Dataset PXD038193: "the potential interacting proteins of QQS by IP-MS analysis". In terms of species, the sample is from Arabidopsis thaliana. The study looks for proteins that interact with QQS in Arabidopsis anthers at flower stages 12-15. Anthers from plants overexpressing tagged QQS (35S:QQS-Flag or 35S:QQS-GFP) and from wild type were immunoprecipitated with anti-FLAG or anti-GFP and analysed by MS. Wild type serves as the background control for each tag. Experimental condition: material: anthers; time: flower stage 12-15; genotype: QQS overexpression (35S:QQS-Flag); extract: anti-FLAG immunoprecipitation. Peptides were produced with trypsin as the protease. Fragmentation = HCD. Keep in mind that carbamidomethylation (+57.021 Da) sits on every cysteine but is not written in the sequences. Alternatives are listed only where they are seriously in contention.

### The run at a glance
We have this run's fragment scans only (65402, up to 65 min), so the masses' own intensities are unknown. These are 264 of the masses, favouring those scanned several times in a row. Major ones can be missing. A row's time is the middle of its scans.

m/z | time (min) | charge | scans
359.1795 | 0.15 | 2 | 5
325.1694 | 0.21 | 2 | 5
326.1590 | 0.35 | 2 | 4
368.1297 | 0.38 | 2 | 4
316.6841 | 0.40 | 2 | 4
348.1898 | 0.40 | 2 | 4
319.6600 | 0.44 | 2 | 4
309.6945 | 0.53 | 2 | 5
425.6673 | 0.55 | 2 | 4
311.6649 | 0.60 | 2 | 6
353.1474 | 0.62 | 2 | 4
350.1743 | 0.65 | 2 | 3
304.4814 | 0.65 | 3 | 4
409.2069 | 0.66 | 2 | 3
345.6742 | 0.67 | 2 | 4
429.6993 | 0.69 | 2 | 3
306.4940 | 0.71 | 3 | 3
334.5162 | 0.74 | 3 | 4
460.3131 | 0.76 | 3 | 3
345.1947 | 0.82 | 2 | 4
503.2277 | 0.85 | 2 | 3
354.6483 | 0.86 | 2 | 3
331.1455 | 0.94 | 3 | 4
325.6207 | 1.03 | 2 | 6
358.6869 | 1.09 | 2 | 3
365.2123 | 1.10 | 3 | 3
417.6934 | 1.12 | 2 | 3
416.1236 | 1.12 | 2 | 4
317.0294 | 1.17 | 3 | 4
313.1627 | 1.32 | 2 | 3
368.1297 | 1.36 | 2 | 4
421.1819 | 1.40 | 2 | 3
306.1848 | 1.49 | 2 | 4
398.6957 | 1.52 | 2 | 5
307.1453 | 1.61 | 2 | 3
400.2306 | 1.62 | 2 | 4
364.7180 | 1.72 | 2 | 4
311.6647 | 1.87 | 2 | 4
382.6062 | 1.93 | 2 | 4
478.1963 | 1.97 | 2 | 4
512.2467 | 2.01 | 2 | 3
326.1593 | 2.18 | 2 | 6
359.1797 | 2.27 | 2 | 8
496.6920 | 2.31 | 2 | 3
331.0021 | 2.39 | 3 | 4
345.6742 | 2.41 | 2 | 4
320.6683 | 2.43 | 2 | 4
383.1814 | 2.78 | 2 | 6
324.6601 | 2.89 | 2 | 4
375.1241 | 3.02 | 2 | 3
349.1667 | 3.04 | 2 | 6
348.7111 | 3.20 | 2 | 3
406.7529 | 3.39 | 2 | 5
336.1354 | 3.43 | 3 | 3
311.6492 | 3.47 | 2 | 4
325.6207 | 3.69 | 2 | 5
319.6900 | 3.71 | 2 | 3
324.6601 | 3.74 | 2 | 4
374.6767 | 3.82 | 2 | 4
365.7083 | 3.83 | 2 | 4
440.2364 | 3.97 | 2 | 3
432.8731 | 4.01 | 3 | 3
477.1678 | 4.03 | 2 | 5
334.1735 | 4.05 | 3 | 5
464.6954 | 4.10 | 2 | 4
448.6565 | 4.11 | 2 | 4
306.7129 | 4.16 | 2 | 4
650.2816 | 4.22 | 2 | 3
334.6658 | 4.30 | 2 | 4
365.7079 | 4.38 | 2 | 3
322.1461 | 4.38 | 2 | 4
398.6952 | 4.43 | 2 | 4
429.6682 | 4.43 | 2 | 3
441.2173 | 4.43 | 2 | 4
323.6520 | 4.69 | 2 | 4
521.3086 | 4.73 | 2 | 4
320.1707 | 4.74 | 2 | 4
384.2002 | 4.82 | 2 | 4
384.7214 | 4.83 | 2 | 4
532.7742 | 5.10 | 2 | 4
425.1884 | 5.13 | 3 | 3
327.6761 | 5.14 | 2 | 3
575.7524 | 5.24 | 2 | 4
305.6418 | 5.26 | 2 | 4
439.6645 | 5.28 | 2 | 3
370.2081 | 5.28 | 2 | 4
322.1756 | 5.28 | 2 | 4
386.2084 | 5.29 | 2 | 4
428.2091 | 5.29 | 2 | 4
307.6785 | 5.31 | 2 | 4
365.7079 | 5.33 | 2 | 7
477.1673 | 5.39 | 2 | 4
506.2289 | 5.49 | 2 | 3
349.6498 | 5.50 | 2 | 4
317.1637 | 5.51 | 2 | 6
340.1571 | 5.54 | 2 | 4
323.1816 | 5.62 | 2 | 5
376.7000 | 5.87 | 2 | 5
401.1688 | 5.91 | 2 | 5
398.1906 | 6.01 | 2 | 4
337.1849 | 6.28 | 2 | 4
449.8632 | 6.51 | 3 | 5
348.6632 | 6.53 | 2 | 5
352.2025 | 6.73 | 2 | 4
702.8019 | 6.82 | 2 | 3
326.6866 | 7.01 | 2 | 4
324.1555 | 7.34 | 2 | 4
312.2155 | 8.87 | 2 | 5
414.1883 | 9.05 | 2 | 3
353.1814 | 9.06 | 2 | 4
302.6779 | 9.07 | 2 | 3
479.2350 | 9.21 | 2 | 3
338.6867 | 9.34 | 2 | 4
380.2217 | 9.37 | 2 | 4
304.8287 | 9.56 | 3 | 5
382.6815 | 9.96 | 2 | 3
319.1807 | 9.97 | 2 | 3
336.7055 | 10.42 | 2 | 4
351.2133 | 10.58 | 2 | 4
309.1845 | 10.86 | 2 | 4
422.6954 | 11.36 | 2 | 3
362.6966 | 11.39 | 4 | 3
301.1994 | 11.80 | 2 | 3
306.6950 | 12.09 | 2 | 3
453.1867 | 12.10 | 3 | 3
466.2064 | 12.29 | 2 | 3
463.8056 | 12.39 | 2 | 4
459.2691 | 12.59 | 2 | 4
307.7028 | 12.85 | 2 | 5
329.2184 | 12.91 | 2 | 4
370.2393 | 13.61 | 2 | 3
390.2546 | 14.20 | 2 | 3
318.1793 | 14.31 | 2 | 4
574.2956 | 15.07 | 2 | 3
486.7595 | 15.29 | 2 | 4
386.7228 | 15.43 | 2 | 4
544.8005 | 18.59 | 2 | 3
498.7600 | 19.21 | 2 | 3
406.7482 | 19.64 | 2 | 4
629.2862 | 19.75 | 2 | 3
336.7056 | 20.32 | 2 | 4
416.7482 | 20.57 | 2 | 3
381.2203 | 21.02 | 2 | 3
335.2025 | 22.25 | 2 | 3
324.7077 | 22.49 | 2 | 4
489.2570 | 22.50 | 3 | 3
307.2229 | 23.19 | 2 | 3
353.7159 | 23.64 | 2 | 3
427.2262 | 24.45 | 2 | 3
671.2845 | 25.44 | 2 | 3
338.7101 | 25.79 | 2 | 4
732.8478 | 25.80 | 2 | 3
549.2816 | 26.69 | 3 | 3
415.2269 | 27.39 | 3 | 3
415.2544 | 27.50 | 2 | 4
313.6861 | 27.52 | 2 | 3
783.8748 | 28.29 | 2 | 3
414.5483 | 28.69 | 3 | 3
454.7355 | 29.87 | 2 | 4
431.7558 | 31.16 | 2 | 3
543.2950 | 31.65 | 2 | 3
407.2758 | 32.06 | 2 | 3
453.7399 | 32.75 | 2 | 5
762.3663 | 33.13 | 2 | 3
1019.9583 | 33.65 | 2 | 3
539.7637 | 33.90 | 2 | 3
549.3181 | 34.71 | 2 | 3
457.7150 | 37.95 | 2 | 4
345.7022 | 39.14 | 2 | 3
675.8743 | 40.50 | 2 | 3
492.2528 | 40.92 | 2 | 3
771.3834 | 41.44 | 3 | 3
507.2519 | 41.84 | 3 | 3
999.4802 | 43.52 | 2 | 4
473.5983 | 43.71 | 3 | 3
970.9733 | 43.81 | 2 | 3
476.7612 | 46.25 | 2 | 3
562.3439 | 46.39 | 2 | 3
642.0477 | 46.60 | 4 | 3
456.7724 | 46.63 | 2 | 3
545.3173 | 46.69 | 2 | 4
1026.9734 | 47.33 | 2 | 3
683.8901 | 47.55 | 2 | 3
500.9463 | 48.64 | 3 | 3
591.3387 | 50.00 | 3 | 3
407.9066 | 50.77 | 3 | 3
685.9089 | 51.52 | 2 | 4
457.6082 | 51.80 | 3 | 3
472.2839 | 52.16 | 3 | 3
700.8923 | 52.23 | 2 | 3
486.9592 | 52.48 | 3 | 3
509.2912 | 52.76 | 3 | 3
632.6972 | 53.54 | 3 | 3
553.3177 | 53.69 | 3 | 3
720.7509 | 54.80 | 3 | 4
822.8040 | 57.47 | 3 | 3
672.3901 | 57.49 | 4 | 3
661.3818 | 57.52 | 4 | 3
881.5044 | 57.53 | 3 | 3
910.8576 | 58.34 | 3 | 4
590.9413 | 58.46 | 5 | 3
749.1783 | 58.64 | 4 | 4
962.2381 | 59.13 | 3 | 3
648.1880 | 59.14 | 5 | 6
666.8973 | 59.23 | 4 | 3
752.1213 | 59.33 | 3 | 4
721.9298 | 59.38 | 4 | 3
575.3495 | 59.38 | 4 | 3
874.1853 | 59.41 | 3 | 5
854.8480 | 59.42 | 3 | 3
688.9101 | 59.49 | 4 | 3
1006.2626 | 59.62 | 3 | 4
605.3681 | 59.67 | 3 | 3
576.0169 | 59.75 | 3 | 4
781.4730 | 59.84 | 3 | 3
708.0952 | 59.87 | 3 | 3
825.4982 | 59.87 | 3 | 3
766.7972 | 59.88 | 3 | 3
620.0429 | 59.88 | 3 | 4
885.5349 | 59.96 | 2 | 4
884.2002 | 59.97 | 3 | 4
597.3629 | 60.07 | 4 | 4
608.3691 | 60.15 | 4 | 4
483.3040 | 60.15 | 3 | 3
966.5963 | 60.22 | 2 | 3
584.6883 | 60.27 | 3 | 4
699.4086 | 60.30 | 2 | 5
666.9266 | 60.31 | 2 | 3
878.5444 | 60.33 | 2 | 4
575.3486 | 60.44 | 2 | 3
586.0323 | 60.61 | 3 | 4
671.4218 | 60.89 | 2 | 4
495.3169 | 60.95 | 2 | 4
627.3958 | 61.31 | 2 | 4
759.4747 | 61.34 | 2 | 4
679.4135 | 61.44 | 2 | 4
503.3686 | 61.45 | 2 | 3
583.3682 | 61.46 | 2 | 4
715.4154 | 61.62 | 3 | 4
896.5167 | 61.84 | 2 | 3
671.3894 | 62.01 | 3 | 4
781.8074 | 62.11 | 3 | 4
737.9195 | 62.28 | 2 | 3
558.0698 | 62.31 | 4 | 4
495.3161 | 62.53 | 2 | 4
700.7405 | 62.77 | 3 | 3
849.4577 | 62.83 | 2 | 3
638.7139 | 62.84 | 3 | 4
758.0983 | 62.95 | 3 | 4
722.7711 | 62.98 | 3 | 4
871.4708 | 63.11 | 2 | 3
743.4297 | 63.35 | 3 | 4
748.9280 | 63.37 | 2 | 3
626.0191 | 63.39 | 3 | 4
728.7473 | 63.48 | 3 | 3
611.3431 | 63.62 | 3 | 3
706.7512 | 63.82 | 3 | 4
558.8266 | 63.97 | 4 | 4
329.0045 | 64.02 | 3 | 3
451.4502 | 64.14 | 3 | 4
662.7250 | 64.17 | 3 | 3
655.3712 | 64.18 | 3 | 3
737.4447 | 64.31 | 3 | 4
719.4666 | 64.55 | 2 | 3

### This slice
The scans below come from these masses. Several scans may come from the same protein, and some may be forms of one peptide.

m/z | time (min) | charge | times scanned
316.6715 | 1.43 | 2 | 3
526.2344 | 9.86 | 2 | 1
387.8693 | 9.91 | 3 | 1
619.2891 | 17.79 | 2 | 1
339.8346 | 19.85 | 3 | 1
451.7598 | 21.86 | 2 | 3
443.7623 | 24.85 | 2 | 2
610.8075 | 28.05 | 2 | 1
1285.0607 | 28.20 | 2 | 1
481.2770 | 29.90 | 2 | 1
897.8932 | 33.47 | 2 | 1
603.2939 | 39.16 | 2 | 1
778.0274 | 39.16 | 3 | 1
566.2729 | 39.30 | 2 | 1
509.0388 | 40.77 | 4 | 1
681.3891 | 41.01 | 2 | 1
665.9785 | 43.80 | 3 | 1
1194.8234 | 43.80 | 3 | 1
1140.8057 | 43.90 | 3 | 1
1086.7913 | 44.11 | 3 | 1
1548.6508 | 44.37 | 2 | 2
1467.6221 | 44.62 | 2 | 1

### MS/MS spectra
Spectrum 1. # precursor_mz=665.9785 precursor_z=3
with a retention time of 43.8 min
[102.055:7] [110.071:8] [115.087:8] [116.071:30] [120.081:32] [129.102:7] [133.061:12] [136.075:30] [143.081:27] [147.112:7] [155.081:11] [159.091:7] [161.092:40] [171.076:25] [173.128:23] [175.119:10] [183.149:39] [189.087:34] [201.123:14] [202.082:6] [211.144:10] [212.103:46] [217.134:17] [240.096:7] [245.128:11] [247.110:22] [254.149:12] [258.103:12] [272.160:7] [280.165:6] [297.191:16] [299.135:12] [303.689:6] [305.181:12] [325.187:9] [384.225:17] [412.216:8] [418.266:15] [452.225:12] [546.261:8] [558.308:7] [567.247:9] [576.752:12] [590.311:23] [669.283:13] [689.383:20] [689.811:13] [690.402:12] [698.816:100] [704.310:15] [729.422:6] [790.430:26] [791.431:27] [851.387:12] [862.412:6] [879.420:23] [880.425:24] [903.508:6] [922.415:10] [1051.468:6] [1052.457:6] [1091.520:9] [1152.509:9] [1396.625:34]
Candidate: STSGGPIPFTEAFHDYNR
P(correct): 0.99
From: Myrosinase 2 (TGG2, Q9C5C2)
Peak labels:
y11++	698.816
internal-GGP	212.103
a2	161.092
b2	189.087
y11	1396.625
Imm-F	120.081
Imm-Y	136.075
b2-H2O	171.076
y5	704.310
y11-H2O++	689.811
y9++	576.752
y3	452.225
internal-SGGP	299.135
y7	922.415
y1	175.119
internal-GGPI	325.187
y9	1152.509
y4	567.247
Imm-H	110.071
Imm-E	102.055
internal-SGG	202.082

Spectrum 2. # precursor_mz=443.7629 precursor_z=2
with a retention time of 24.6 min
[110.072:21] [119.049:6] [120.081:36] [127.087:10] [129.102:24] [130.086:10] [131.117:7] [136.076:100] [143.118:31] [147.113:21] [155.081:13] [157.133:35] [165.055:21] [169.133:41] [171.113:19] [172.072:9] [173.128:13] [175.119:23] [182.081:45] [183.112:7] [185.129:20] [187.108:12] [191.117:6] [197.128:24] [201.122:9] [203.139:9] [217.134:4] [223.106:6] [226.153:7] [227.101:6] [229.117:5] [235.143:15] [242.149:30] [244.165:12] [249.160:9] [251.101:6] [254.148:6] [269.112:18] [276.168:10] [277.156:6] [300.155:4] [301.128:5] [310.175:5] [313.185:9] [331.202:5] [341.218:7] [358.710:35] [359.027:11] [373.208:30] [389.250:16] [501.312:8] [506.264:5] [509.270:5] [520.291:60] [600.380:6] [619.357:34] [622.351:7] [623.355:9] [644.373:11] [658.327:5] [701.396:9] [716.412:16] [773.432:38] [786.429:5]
Candidate: IGPVMITR
P(correct): 0.99
From: Myrosinase 2 (TGG2, Q9C5C2) (or a close relative)
Peak labels:
y4	520.291
y7	773.432
y6++	358.710
y5	619.357
a2	143.118
y1	175.119
b2	171.113
y6	716.412
y3	389.250
y2	276.168
internal-GPV	254.148

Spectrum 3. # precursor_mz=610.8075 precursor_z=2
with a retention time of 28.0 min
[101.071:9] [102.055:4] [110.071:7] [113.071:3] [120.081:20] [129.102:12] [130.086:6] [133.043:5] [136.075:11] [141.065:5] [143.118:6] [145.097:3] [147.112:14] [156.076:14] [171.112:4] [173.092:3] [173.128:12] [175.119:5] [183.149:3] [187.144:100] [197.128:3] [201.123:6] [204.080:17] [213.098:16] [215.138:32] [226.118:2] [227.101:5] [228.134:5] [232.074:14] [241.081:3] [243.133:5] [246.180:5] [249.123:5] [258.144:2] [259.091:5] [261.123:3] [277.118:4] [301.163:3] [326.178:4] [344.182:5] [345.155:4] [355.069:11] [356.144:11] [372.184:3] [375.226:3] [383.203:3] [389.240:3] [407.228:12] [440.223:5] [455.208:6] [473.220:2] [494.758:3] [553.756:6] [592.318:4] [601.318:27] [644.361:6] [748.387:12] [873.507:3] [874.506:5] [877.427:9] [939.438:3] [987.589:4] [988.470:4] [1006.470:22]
Candidate: TLEEFPEEVK
P(correct): 0.99
From: Thioredoxin-like protein Clot (At5g42850, Q9FMN4)
Peak labels:
a2	187.144
b2	215.138
y5	601.318
y8	1006.470
Imm-F	120.081
y1	147.112
y6	748.387
y1-H2O	129.102
internal-PEE	356.144
y7	877.427
y1-NH3	130.086
b4-H2O	455.208
internal-EF-CO	249.123
internal-EE	259.091
internal-PE	227.101
b3	344.182
internal-LE	243.133
y2	246.180
internal-EF	277.118
Imm-E	102.055
y5++	301.163
b2-H2O	197.128
y3	375.226
internal-EE-H2O	241.081
b4	473.220

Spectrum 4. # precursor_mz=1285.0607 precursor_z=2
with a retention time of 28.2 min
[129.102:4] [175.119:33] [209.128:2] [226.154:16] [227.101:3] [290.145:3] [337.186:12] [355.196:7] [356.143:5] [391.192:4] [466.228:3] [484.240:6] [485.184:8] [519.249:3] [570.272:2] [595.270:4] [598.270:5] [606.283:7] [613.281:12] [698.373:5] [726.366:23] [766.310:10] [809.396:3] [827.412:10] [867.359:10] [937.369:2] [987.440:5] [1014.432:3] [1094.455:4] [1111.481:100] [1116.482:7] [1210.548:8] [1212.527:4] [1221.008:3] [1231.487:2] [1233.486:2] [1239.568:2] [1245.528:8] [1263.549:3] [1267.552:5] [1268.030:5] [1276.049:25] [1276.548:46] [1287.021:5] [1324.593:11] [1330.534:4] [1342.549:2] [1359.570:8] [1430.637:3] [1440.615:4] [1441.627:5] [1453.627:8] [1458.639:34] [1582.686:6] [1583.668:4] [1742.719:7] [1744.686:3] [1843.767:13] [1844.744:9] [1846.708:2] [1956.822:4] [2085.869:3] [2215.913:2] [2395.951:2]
Candidate: KPEEEITCEENVPFTCSQTDR
P(correct): 0.99
From: Myrosinase 2 (TGG2, Q9C5C2)
Peak labels:
y9	1111.481
precursor-NH3++	1276.548
b12	1458.639
y1	175.119
precursor-H2O++	1276.049
b6	726.366
b2	226.154
y15	1843.767
b3-H2O	337.186
b5	613.281
y11	1324.593
b7	827.412
y6	766.310
y7	867.359
internal-PEEE	485.184
b10	1245.528
y10	1210.548
y12	1453.627
b11	1359.570
y5	606.283
y14	1742.719
b3	355.196
b9	1116.482
b4	484.240
y13	1582.686
a6	698.373
b8	987.440
internal-PEE	356.143
internal-PEEEI	598.270
b12-H2O isotope	1441.627
y3	391.192
y9-NH3	1094.455
y16	1956.822
b12-H2O	1440.615
b5-H2O	595.270
y20++	1221.008
b4-H2O	466.228
a12	1430.637
y8	1014.432
y4	519.249
internal-PE	227.101
b7-H2O	809.396
y2	290.145
y17	2085.869
b2-NH3	209.128
b11-NH3	1342.549

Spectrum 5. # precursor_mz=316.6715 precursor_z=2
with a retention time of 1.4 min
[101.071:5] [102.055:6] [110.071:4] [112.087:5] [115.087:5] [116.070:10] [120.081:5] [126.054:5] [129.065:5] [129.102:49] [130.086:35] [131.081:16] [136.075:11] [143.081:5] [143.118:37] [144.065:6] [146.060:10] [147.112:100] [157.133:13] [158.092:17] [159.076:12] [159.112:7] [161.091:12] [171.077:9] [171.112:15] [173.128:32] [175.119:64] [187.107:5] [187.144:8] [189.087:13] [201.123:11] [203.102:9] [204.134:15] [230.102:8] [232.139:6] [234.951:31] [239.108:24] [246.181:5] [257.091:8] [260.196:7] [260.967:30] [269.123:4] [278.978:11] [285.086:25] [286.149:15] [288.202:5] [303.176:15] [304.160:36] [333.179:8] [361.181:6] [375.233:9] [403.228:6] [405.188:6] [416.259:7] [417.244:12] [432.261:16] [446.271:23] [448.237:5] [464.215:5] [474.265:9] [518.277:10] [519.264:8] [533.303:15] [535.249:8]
Candidate: SAAAQGK
P(correct): 0.45
From: Putative syntaxin-24 (SYP24, Q9C615), if the peptide is right
Peak labels:
y1	147.112
y1-H2O	129.102
y1-NH3	130.086
a2	131.081
y2	204.134
b2	159.076
y5	474.265
y4	403.228
Imm-Q	101.071
y2-NH3	187.107

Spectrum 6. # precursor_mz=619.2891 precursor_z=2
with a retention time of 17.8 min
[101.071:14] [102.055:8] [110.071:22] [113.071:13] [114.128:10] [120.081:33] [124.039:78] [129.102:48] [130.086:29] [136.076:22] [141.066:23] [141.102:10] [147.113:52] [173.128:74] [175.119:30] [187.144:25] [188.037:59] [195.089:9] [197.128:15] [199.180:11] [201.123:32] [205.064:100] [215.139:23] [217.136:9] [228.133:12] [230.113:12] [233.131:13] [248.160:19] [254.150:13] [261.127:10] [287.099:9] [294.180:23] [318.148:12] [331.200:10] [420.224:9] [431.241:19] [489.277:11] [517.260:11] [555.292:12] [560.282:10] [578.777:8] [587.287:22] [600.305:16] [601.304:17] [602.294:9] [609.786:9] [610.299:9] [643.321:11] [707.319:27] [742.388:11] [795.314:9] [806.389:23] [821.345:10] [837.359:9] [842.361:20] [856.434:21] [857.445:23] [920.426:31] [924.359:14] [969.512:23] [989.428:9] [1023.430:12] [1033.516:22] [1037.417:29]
Candidate: GM[Oxidation]LNVM[Oxidation]EHFK
P(correct): 0.99
From: Myrosinase 2 (TGG2, Q9C5C2)
Peak labels:
b2	205.064
y1	147.113
y1-H2O	129.102
Imm-F	120.081
y7	920.426
y1-NH3	130.086
y5	707.319
b2-CH4SO	141.066
y2	294.180
y8-CH4SO	969.512
y6	806.389
y8	1033.516
Imm-H	110.071
precursor-CH4SO++	587.287
y7-CH4SO	856.434
y3	431.241
b3-CH4SO	254.150
b3	318.148
y5-CH4SO	643.321
y8++	517.260
y6-CH4SO	742.388
y4	560.282
Imm-E	102.055

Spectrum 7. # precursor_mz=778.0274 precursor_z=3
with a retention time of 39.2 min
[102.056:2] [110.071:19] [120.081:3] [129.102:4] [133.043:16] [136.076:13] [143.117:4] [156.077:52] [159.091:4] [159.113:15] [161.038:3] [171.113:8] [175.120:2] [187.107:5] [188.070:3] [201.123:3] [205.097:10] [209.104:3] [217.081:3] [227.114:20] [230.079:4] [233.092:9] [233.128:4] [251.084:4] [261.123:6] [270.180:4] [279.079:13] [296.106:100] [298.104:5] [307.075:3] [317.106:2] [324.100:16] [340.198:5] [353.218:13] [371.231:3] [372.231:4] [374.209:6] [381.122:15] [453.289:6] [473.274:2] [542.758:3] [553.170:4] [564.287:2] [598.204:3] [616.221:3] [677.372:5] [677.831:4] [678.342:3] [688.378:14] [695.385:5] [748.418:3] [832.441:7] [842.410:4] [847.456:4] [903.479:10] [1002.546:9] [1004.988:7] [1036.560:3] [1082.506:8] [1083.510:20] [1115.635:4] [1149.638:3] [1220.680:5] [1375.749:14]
Candidate: CYGGDSSTEPYIVAHNQLLAH
P(correct): 0.99
From: Myrosinase 2 (TGG2, Q9C5C2)
Peak labels:
a2	296.106
y1	156.077
y2	227.114
Imm-H	110.071
b2	324.100
a1	133.043
b3	381.122
y12++	688.378
y12	1375.749
Imm-Y	136.076
y8	903.479
y9	1002.546
internal-VA	171.113
y7	832.441
y19++	1004.988
internal-PY	261.123
internal-PYI	374.209
y3	340.198
y6	695.385
internal-PY-CO	233.128
internal-VA-CO	143.117
internal-GGD	230.079
b5	553.170
y10	1115.635
y2-H2O	209.104
internal-PYIV	473.274
internal-GGDS	317.106
Imm-E	102.056

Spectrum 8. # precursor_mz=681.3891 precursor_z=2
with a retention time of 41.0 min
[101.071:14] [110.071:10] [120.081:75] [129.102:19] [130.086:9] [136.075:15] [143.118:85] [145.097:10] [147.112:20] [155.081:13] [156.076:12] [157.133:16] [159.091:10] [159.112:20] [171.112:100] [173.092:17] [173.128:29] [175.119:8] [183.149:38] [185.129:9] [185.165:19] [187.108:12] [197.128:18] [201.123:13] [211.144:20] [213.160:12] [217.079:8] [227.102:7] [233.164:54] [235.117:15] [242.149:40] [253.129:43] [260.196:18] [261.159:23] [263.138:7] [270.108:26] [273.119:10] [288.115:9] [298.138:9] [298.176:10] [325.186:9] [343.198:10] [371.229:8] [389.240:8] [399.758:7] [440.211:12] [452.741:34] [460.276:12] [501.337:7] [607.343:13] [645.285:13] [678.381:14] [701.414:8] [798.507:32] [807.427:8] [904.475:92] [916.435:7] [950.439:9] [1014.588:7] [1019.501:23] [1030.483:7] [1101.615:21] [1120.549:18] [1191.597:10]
Candidate: IFSSEPTVLQLK
P(correct): 0.99
From: Serine/threonine-protein phosphatase BSL3 (BSL3, Q9SHS7)
Peak labels:
Imm-F	120.081
a2	233.164
y7	798.507
b2	261.159
y10	1101.615
y1	147.112
y1-H2O	129.102
y2	260.196
Imm-Q	101.071
internal-PTV	298.176
y1-NH3	130.086
y3-NH3	371.229
y4	501.337
y9	1014.588
y7++	399.758

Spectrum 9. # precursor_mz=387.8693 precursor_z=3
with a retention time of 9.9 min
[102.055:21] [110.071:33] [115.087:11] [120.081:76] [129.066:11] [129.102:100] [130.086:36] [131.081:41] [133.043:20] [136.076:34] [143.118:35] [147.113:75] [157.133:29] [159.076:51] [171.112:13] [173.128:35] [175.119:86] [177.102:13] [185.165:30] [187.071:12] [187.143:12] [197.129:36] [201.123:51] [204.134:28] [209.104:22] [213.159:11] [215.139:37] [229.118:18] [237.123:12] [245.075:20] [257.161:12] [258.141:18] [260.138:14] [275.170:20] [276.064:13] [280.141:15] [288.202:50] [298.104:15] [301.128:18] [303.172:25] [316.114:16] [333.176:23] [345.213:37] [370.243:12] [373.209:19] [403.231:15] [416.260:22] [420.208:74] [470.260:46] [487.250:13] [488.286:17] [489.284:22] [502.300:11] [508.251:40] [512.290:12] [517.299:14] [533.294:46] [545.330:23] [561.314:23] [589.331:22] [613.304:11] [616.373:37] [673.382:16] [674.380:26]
Candidate: AHALDPSPPEK
P(correct): 0.99
From: Myrosinase 2 (TGG2, Q9C5C2)
Peak labels:
y1-H2O	129.102
y1	147.113
y4	470.260
b5	508.251
y1-NH3	130.086
Imm-H	110.071
b2	209.104
Imm-E	102.055
y3	373.209
b3	280.141

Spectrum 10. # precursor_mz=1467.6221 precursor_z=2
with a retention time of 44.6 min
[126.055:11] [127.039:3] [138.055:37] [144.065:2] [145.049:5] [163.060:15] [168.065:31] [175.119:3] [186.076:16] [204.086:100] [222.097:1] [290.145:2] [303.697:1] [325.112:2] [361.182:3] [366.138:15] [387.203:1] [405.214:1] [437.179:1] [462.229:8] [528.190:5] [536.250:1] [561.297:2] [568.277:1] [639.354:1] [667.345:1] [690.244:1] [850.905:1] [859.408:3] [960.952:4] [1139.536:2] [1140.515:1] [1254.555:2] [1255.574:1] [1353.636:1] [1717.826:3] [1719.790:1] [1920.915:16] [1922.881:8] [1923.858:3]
Candidate: FGLSYVDFNN[Glycan:HexNAc2Hex5]VTADR
P(correct): 0.90
From: Myrosinase 2 (TGG2, Q9C5C2)
Peak labels:
HexNAc	204.086
HexNAc fragment	138.055
HexNAc-2H2O	168.065
HexNAc-H2O	186.076
HexHexNAc	366.138
y4	462.229
Hex2HexNAc	528.190
Y1++	960.952
y3	361.182
Y0++	859.408
Y0	1717.826
y1	175.119
HexNAc fragment	144.065
y2	290.145
y5	561.297
b6	667.345
b4	405.214
b5	568.277
b4-H2O	387.203

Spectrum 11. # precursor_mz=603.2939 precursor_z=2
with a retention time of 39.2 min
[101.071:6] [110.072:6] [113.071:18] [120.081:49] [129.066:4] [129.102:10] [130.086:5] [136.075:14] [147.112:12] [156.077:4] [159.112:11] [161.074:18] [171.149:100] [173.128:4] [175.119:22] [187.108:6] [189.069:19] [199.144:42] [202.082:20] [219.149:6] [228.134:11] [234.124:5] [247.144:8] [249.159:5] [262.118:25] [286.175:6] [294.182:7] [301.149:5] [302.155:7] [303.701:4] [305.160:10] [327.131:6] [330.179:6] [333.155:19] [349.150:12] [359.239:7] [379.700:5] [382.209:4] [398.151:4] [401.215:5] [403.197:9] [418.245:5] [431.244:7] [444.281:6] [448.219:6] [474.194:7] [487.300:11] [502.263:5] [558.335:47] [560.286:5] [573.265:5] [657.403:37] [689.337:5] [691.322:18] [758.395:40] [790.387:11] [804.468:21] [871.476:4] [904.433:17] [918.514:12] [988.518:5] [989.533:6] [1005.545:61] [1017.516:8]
Against scan 6, this peptide measures about 31.99 Da lighter. Recurring here: that scan's y1, y2, y3 and y4.
Candidate: GMLNVMEHFK
P(correct): 0.99
From: Myrosinase 2 (TGG2, Q9C5C2)
Peak labels:
Imm-F	120.081
b2	189.069
a2	161.074
y5	691.322
y7	904.433
y1	147.112
y6	790.387
y1-H2O	129.102
y8	1017.516
y3	431.244
y2	294.182
b3	302.155
Imm-H	110.072
y4	560.286
y1-NH3	130.086
internal-MEH	398.151
Likely co-fragmented peptide: VVSNFVAQALR (2+, m/z 602.35): y1 175.119, b2 199.144, b3 286.175, y3 359.239, y4 487.300, y5 558.335, y6 657.403, y7 804.468, y8 918.514, y9 1005.545

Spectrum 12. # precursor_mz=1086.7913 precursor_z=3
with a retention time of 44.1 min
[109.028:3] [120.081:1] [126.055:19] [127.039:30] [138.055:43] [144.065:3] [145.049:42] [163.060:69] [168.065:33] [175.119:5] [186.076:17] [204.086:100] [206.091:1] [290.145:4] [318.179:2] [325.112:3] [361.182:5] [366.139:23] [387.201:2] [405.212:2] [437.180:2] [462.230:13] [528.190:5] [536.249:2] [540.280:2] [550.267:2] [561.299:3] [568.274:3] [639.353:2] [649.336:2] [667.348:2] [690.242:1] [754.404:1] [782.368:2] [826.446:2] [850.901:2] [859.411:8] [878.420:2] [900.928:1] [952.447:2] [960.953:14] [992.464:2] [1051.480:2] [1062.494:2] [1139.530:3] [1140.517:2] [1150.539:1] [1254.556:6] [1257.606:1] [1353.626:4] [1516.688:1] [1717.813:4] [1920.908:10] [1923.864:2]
Candidate: FGLSYVDFNN[Glycan:HexNAc2Hex7]VTADR
P(correct): 0.90
From: Myrosinase 2 (TGG2, Q9C5C2)
Peak labels:
HexNAc	204.086
HexNAc fragment	138.055
HexNAc-2H2O	168.065
HexHexNAc	366.139
HexNAc-H2O	186.076
Y1++	960.953
y4	462.230
Y1	1920.908
Y0++	859.411
y3	361.182
y1	175.119
Hex2HexNAc	528.190
y2	290.145
Y0	1717.813
HexNAc fragment	144.065
y5	561.299
b5	568.274
b4	405.212
b4-H2O	387.201
b6	667.348
a5	540.280
a6	639.353
b3	318.179
b5-H2O	550.267
b7	782.368
y9	1051.480
b6-H2O	649.336
Y2++	1062.494
Imm-F	120.081
y10	1150.539

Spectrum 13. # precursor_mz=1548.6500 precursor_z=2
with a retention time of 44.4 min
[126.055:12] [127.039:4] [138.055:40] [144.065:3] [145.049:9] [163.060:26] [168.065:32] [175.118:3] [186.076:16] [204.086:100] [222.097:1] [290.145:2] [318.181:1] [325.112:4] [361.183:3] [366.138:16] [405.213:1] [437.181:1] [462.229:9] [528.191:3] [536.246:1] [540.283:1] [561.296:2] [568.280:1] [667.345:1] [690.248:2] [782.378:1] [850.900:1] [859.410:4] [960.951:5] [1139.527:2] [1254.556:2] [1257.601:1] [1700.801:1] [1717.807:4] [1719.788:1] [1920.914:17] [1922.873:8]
Candidate: FGLSYVDFNN[Glycan:HexNAc2Hex6]VTADR
P(correct): 0.90
From: Myrosinase 2 (TGG2, Q9C5C2)
Peak labels:
HexNAc	204.086
HexNAc fragment	138.055
HexNAc-2H2O	168.065
Y1	1920.914
HexHexNAc	366.138
HexNAc-H2O	186.076
y4	462.229
Y1++	960.951
Y0++	859.410
Y0	1717.807
y1	175.118
Hex2HexNAc	528.191
y3	361.183
HexNAc fragment	144.065
y2	290.145
y5	561.296
b10-H2O	1139.527
b5	568.280
b3	318.181
b6	667.345
a5	540.283
b4	405.213
b7	782.378

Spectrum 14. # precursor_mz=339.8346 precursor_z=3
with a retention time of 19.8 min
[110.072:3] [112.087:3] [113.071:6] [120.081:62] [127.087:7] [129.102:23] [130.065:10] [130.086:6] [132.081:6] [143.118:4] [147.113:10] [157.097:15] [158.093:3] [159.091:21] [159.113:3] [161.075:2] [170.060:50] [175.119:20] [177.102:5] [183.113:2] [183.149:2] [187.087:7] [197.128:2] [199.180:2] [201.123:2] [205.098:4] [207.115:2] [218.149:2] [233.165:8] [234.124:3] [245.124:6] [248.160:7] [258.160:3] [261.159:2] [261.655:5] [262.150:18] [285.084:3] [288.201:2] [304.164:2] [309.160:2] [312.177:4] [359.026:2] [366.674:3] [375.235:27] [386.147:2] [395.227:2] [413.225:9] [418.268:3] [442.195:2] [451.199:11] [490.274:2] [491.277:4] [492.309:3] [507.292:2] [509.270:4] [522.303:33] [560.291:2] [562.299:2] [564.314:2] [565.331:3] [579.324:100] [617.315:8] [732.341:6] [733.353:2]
Candidate: VWDGFTHR
P(correct): 0.90
From: Myrosinase 2 (TGG2, Q9C5C2) (or a close relative)
Peak labels:
Imm-F	120.081
Imm-W	159.091
y1	175.119
y7-NH3++	451.199
y3	413.225
y5	617.315
y6	732.341
y2	312.177
Imm-H	110.072
a2	258.160
y1-NH3	158.093
Imm-R-NH3	112.087
y6++	366.674
y5++	309.160
y4	560.291
y3++	207.115

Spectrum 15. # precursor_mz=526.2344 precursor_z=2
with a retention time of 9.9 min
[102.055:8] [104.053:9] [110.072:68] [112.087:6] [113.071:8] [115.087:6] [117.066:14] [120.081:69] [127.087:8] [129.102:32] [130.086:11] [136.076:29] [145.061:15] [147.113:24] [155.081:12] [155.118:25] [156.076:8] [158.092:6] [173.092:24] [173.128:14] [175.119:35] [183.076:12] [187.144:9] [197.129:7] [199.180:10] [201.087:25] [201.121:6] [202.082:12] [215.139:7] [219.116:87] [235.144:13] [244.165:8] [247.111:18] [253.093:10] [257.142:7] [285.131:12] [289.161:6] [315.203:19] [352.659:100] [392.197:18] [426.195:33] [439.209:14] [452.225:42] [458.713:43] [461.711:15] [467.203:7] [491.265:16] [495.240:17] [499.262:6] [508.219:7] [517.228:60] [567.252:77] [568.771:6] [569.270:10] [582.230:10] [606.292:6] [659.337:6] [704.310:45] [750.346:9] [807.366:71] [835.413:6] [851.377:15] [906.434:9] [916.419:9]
Compared with scan 1, this peptide measures about 944.46 Da lighter. The peaks in common include that scan's y1, y3, y4 and y5.
Candidate: EAFHDYNR
P(correct): 0.99
From: Myrosinase 2 (TGG2, Q9C5C2)
Peak labels:
y5++	352.659
y4	567.252
Imm-F	120.081
Imm-H	110.072
precursor-H2O++	517.228
y5	704.310
y3	452.225
y1	175.119
y6++	426.195
Imm-Y	136.076
b2	201.087
a2	173.092
y7++	461.711
y6	851.377
b2-H2O	183.076
b5-H2O	582.230
internal-HD	253.093
a1	102.055
b4-H2O	467.203
y2	289.161
y1-NH3	158.092
Imm-R-NH3	112.087

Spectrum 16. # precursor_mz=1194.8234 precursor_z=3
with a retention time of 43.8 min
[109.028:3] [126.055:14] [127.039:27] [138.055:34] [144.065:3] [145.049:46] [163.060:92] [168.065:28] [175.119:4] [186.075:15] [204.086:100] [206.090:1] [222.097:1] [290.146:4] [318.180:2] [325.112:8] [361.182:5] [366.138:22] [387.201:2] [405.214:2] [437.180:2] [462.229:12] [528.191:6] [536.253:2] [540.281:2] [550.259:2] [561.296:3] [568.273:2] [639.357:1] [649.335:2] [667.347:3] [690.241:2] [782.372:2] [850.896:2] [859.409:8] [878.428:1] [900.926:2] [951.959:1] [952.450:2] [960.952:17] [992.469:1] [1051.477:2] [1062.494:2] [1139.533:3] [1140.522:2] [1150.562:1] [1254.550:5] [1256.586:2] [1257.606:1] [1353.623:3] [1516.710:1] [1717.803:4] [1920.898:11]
Candidate: FGLSYVDFNN[Glycan:HexNAc2Hex9]VTADR
P(correct): 0.90
From: Myrosinase 2 (TGG2, Q9C5C2)
Peak labels:
HexNAc	204.086
HexNAc fragment	138.055
HexNAc-2H2O	168.065
HexHexNAc	366.138
Y1++	960.952
HexNAc-H2O	186.075
y4	462.229
Y1	1920.898
Y0++	859.409
Hex2HexNAc	528.191
y3	361.182
y1	175.119
Y0	1717.803
y2	290.146
HexNAc fragment	144.065
b6	667.347
y5	561.296
b11	1256.586
b7	782.372
b5	568.273
b4-H2O	387.201
Y2++	1062.494
b4	405.214
y9	1051.477
b6-H2O	649.335
a5	540.281
b5-H2O	550.259
b3	318.180
y10	1150.562

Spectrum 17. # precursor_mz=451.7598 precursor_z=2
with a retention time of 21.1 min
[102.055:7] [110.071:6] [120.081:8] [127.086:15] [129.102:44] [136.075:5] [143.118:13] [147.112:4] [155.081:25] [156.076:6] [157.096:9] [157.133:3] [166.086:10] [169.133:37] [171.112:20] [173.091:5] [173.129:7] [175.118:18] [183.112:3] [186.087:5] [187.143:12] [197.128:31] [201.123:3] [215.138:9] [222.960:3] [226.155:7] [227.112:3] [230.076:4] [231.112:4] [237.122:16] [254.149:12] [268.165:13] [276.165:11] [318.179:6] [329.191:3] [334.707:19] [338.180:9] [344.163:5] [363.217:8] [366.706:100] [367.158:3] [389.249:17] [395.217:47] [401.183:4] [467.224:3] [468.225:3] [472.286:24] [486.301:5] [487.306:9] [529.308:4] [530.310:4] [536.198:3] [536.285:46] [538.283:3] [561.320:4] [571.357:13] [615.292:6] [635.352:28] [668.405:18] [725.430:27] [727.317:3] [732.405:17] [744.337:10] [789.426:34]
Against scan 2, the neutral mass is about 15.99 Da heavier. Recurring here: that scan's b2, y1, y2 and y3. Moved by the same mass, divided by the ion's charge: that scan's y4 to 536.285, y5 to 635.352, y6 to 732.405, y6++ to 366.706, y7 to 789.426.
Candidate: IGPVM[Oxidation]ITR
P(correct): 0.99
From: Myrosinase 2 (TGG2, Q9C5C2) (or a close relative)
Peak labels:
y6++	366.706
y7++	395.217
y4	536.285
internal-PV-CO	169.133
y7	789.426
internal-PV	197.128
y5	635.352
y7-CH4SO	725.430
internal-GP	155.081
y4-CH4SO	472.286
b2	171.112
y6-CH4SO++	334.707
y6-CH4SO	668.405
y1	175.118
y6	732.405
y3	389.249
internal-GP-CO	127.086
b3	268.165
y5-CH4SO	571.357
a2	143.118
internal-IT-CO	187.143
internal-GPV	254.149
y2	276.165
internal-IT	215.138
y7-CH4SO++	363.217
y5++	318.179
internal-PVM[Oxidation]	344.163
internal-GPVM[Oxidation]	401.183

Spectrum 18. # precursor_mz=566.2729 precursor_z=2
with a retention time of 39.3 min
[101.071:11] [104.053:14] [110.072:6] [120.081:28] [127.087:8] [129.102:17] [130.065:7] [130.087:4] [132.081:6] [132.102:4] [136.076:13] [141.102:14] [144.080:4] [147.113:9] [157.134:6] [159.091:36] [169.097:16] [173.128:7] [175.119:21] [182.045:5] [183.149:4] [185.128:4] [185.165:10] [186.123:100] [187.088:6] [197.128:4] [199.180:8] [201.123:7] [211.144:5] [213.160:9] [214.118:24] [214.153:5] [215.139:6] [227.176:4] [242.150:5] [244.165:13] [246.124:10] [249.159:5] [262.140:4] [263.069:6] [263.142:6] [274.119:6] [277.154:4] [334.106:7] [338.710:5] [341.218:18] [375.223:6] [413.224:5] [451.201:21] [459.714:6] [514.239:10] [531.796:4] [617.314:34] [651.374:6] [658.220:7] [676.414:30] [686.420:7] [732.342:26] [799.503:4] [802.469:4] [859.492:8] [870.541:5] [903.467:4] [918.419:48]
Against scan 14, this peptide measures about 114.05 Da heavier. Shared peaks include that scan's y1, y3, y5 and y6.
Candidate: NVWDGFTHR
P(correct): 0.98
From: Myrosinase 2 (TGG2, Q9C5C2) (or a close relative)
Peak labels:
a2	186.123
y7	918.419
Imm-W	159.091
y5	617.314
Imm-F	120.081
y6	732.342
b2	214.118
y7-NH3++	451.201
y1	175.119
y7++	459.714
Imm-H	110.072
y3	413.224

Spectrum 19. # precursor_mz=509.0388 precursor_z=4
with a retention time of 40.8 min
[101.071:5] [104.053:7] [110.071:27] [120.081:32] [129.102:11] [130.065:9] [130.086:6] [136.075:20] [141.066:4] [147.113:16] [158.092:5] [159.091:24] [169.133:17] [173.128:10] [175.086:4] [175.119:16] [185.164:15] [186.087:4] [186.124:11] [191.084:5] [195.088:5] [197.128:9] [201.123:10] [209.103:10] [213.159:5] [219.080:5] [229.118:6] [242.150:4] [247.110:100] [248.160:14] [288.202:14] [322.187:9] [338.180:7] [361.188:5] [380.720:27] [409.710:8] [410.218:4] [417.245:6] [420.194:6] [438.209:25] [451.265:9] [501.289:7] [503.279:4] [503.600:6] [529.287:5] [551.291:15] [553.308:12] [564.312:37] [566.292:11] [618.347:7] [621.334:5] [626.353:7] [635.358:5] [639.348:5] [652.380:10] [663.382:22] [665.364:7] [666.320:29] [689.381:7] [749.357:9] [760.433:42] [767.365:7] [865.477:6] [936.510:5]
Candidate: IVAHNQLLAHATVVDLYR
P(correct): 0.98
From: Myrosinase 2 (TGG2, Q9C5C2)
Peak labels:
Imm-H	110.071
Imm-Y	136.075
y1	175.119
a2	185.164
y4	566.292
y3	451.265
y2	338.180
b12-H2O++	626.353
y5	665.364
y7	865.477
Imm-Q	101.071
b2	213.159
b12++	635.358
y1-NH3	158.092
y8	936.510

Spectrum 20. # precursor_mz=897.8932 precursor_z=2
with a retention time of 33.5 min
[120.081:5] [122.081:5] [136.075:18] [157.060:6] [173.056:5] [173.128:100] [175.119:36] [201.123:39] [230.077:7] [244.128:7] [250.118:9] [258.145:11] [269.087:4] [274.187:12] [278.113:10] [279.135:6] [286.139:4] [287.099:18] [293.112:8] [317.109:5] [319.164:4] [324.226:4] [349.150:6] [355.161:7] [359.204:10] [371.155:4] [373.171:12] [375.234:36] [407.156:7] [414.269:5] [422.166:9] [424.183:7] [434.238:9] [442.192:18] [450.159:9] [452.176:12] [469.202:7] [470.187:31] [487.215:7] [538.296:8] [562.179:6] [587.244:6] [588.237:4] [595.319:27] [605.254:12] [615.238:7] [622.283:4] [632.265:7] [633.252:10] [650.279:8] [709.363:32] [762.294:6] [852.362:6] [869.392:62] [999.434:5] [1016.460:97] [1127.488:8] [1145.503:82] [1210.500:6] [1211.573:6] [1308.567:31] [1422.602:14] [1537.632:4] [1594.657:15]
Candidate: SLGDNYEFCNGYTVR
P(correct): 0.99
From: Myrosinase 2 (TGG2, Q9C5C2)
Peak labels:
a2	173.128
y8	1016.460
y9	1145.503
y7	869.392
b2	201.123
y1	175.119
y3	375.234
y6	709.363
b5-NH3	470.187
y10	1308.567
y5	595.319
Imm-Y	136.075
internal-GDN	287.099
y13	1594.657
y11	1422.602
b4	373.171
y2	274.187
b3	258.145
b6-NH3	633.252
internal-NY	278.113
internal-GDNY	450.159
internal-NY-CO	250.118
b6	650.279
y4	538.296
internal-YE	293.112
y9-H2O	1127.488
internal-DN	230.077
internal-NYE	407.156
b4-H2O	355.161
b5	487.215
b6-H2O	632.265
b5-H2O	469.202
b7-NH3	762.294
y7-NH3	852.362
y8-NH3	999.434
internal-GD	173.056
Imm-F	120.081
internal-LGD	286.139
y12	1537.632
a6	622.283

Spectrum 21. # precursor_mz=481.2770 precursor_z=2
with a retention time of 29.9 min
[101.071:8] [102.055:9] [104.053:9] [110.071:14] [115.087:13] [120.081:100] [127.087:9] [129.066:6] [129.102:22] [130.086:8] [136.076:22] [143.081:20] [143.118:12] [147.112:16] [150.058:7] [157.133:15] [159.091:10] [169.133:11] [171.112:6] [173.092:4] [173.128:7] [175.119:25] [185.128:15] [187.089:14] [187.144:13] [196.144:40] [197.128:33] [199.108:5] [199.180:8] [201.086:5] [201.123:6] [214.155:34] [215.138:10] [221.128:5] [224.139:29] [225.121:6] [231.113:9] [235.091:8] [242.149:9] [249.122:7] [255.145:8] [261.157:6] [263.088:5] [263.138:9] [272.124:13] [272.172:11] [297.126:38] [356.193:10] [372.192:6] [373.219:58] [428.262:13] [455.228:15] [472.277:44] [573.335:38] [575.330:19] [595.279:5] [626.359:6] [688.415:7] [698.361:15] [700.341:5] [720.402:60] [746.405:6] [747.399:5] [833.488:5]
Candidate: QLFTVPTR
P(correct): 0.98
From: Myrosinase 2 (TGG2, Q9C5C2)
Peak labels:
Imm-F	120.081
y6	720.402
y3	373.219
y5	573.335
a2	214.155
internal-VP	197.128
b2-H2O	224.139
y1	175.119
internal-VP-CO	169.133
y3-NH3	356.193
b2	242.149
internal-FT-H2O	231.113
a1	101.071
internal-TV-CO	173.128
internal-FT	249.122
b3-NH3	372.192
internal-TV	201.123
internal-LF	261.157
internal-PT-CO	171.112
b2-NH3	225.121
internal-FT-CO	221.128
y7	833.488
internal-PT	199.108

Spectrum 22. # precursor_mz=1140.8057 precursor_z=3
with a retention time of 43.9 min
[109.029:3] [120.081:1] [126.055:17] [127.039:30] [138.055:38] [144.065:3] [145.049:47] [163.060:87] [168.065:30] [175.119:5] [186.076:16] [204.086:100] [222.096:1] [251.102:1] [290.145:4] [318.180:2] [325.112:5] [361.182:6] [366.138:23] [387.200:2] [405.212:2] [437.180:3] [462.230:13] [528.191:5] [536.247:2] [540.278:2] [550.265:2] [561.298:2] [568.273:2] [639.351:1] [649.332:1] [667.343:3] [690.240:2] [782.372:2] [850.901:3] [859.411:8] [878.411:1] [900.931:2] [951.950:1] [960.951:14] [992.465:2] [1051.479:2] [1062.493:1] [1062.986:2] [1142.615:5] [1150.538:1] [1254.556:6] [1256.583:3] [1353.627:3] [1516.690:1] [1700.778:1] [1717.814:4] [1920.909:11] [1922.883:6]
Candidate: FGLSYVDFNN[Glycan:HexNAc2Hex8]VTADR
P(correct): 0.90
From: Myrosinase 2 (TGG2, Q9C5C2)
Peak labels:
HexNAc	204.086
HexNAc fragment	138.055
HexNAc-2H2O	168.065
HexHexNAc	366.138
HexNAc-H2O	186.076
Y1++	960.951
y4	462.230
Y1	1920.909
Y0++	859.411
y3	361.182
Hex2HexNAc	528.191
y1	175.119
y2	290.145
Y0	1717.814
b6	667.343
HexNAc fragment	144.065
b11	1256.583
y5	561.298
b4	405.212
b4-H2O	387.200
b5	568.273
b3	318.180
Y2++ isotope	1062.986
b7	782.372
a5	540.278
b5-H2O	550.265
y9	1051.479
a6	639.351
b6-H2O	649.332
y10	1150.538
Y2++	1062.493
internal-SY	251.102
Imm-F	120.081

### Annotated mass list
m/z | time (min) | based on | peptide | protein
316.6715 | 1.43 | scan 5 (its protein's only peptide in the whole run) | SAAAQGK (only a guess) | SYP24, if the peptide is right (rests on one peptide)
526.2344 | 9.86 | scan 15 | EAFHDYNR | TGG2
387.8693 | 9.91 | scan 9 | AHALDPSPPEK | TGG2
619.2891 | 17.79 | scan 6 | GM[Oxidation]LNVM[Oxidation]EHFK | TGG2
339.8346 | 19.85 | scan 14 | VWDGFTHR | TGG2 (or a close relative)
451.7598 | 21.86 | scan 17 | IGPVM[Oxidation]ITR | TGG2 (or a close relative)
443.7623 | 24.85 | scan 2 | IGPVMITR | TGG2 (or a close relative)
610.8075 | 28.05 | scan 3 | TLEEFPEEVK | At5g42850
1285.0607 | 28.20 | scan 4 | KPEEEITCEENVPFTCSQTDR | TGG2
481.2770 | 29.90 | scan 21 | QLFTVPTR | TGG2
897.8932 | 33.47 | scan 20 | SLGDNYEFCNGYTVR | TGG2
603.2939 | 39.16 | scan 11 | GMLNVMEHFK | TGG2
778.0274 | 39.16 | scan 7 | CYGGDSSTEPYIVAHNQLLAH | TGG2
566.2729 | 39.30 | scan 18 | NVWDGFTHR | TGG2 (or a close relative)
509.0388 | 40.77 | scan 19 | IVAHNQLLAHATVVDLYR | TGG2
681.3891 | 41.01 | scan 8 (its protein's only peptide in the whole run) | IFSSEPTVLQLK | BSL3 (rests on one peptide)
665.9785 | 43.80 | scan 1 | STSGGPIPFTEAFHDYNR | TGG2
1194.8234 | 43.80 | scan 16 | FGLSYVDFNN[Glycan:HexNAc2Hex9]VTADR | TGG2
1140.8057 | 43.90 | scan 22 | FGLSYVDFNN[Glycan:HexNAc2Hex8]VTADR | TGG2
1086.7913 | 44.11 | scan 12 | FGLSYVDFNN[Glycan:HexNAc2Hex7]VTADR | TGG2
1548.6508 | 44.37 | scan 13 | FGLSYVDFNN[Glycan:HexNAc2Hex6]VTADR | TGG2
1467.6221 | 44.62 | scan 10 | FGLSYVDFNN[Glycan:HexNAc2Hex5]VTADR | TGG2

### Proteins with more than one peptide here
- Scans 1, 2, 4, 6, 7, 9, 10, 11, 12, 13, 14, 15, 16, 17, 18, 19, 20, 21 and 22: 13 peptides of Myrosinase 2 (TGG2, Q9C5C2). These scans cover residues 29-49, 79-87, 217-224, 244-272, 282-289, 364-374, 409-418, 434-451 and 480-509 of its 547 residues. 3 of the peptides could also come from a close relative.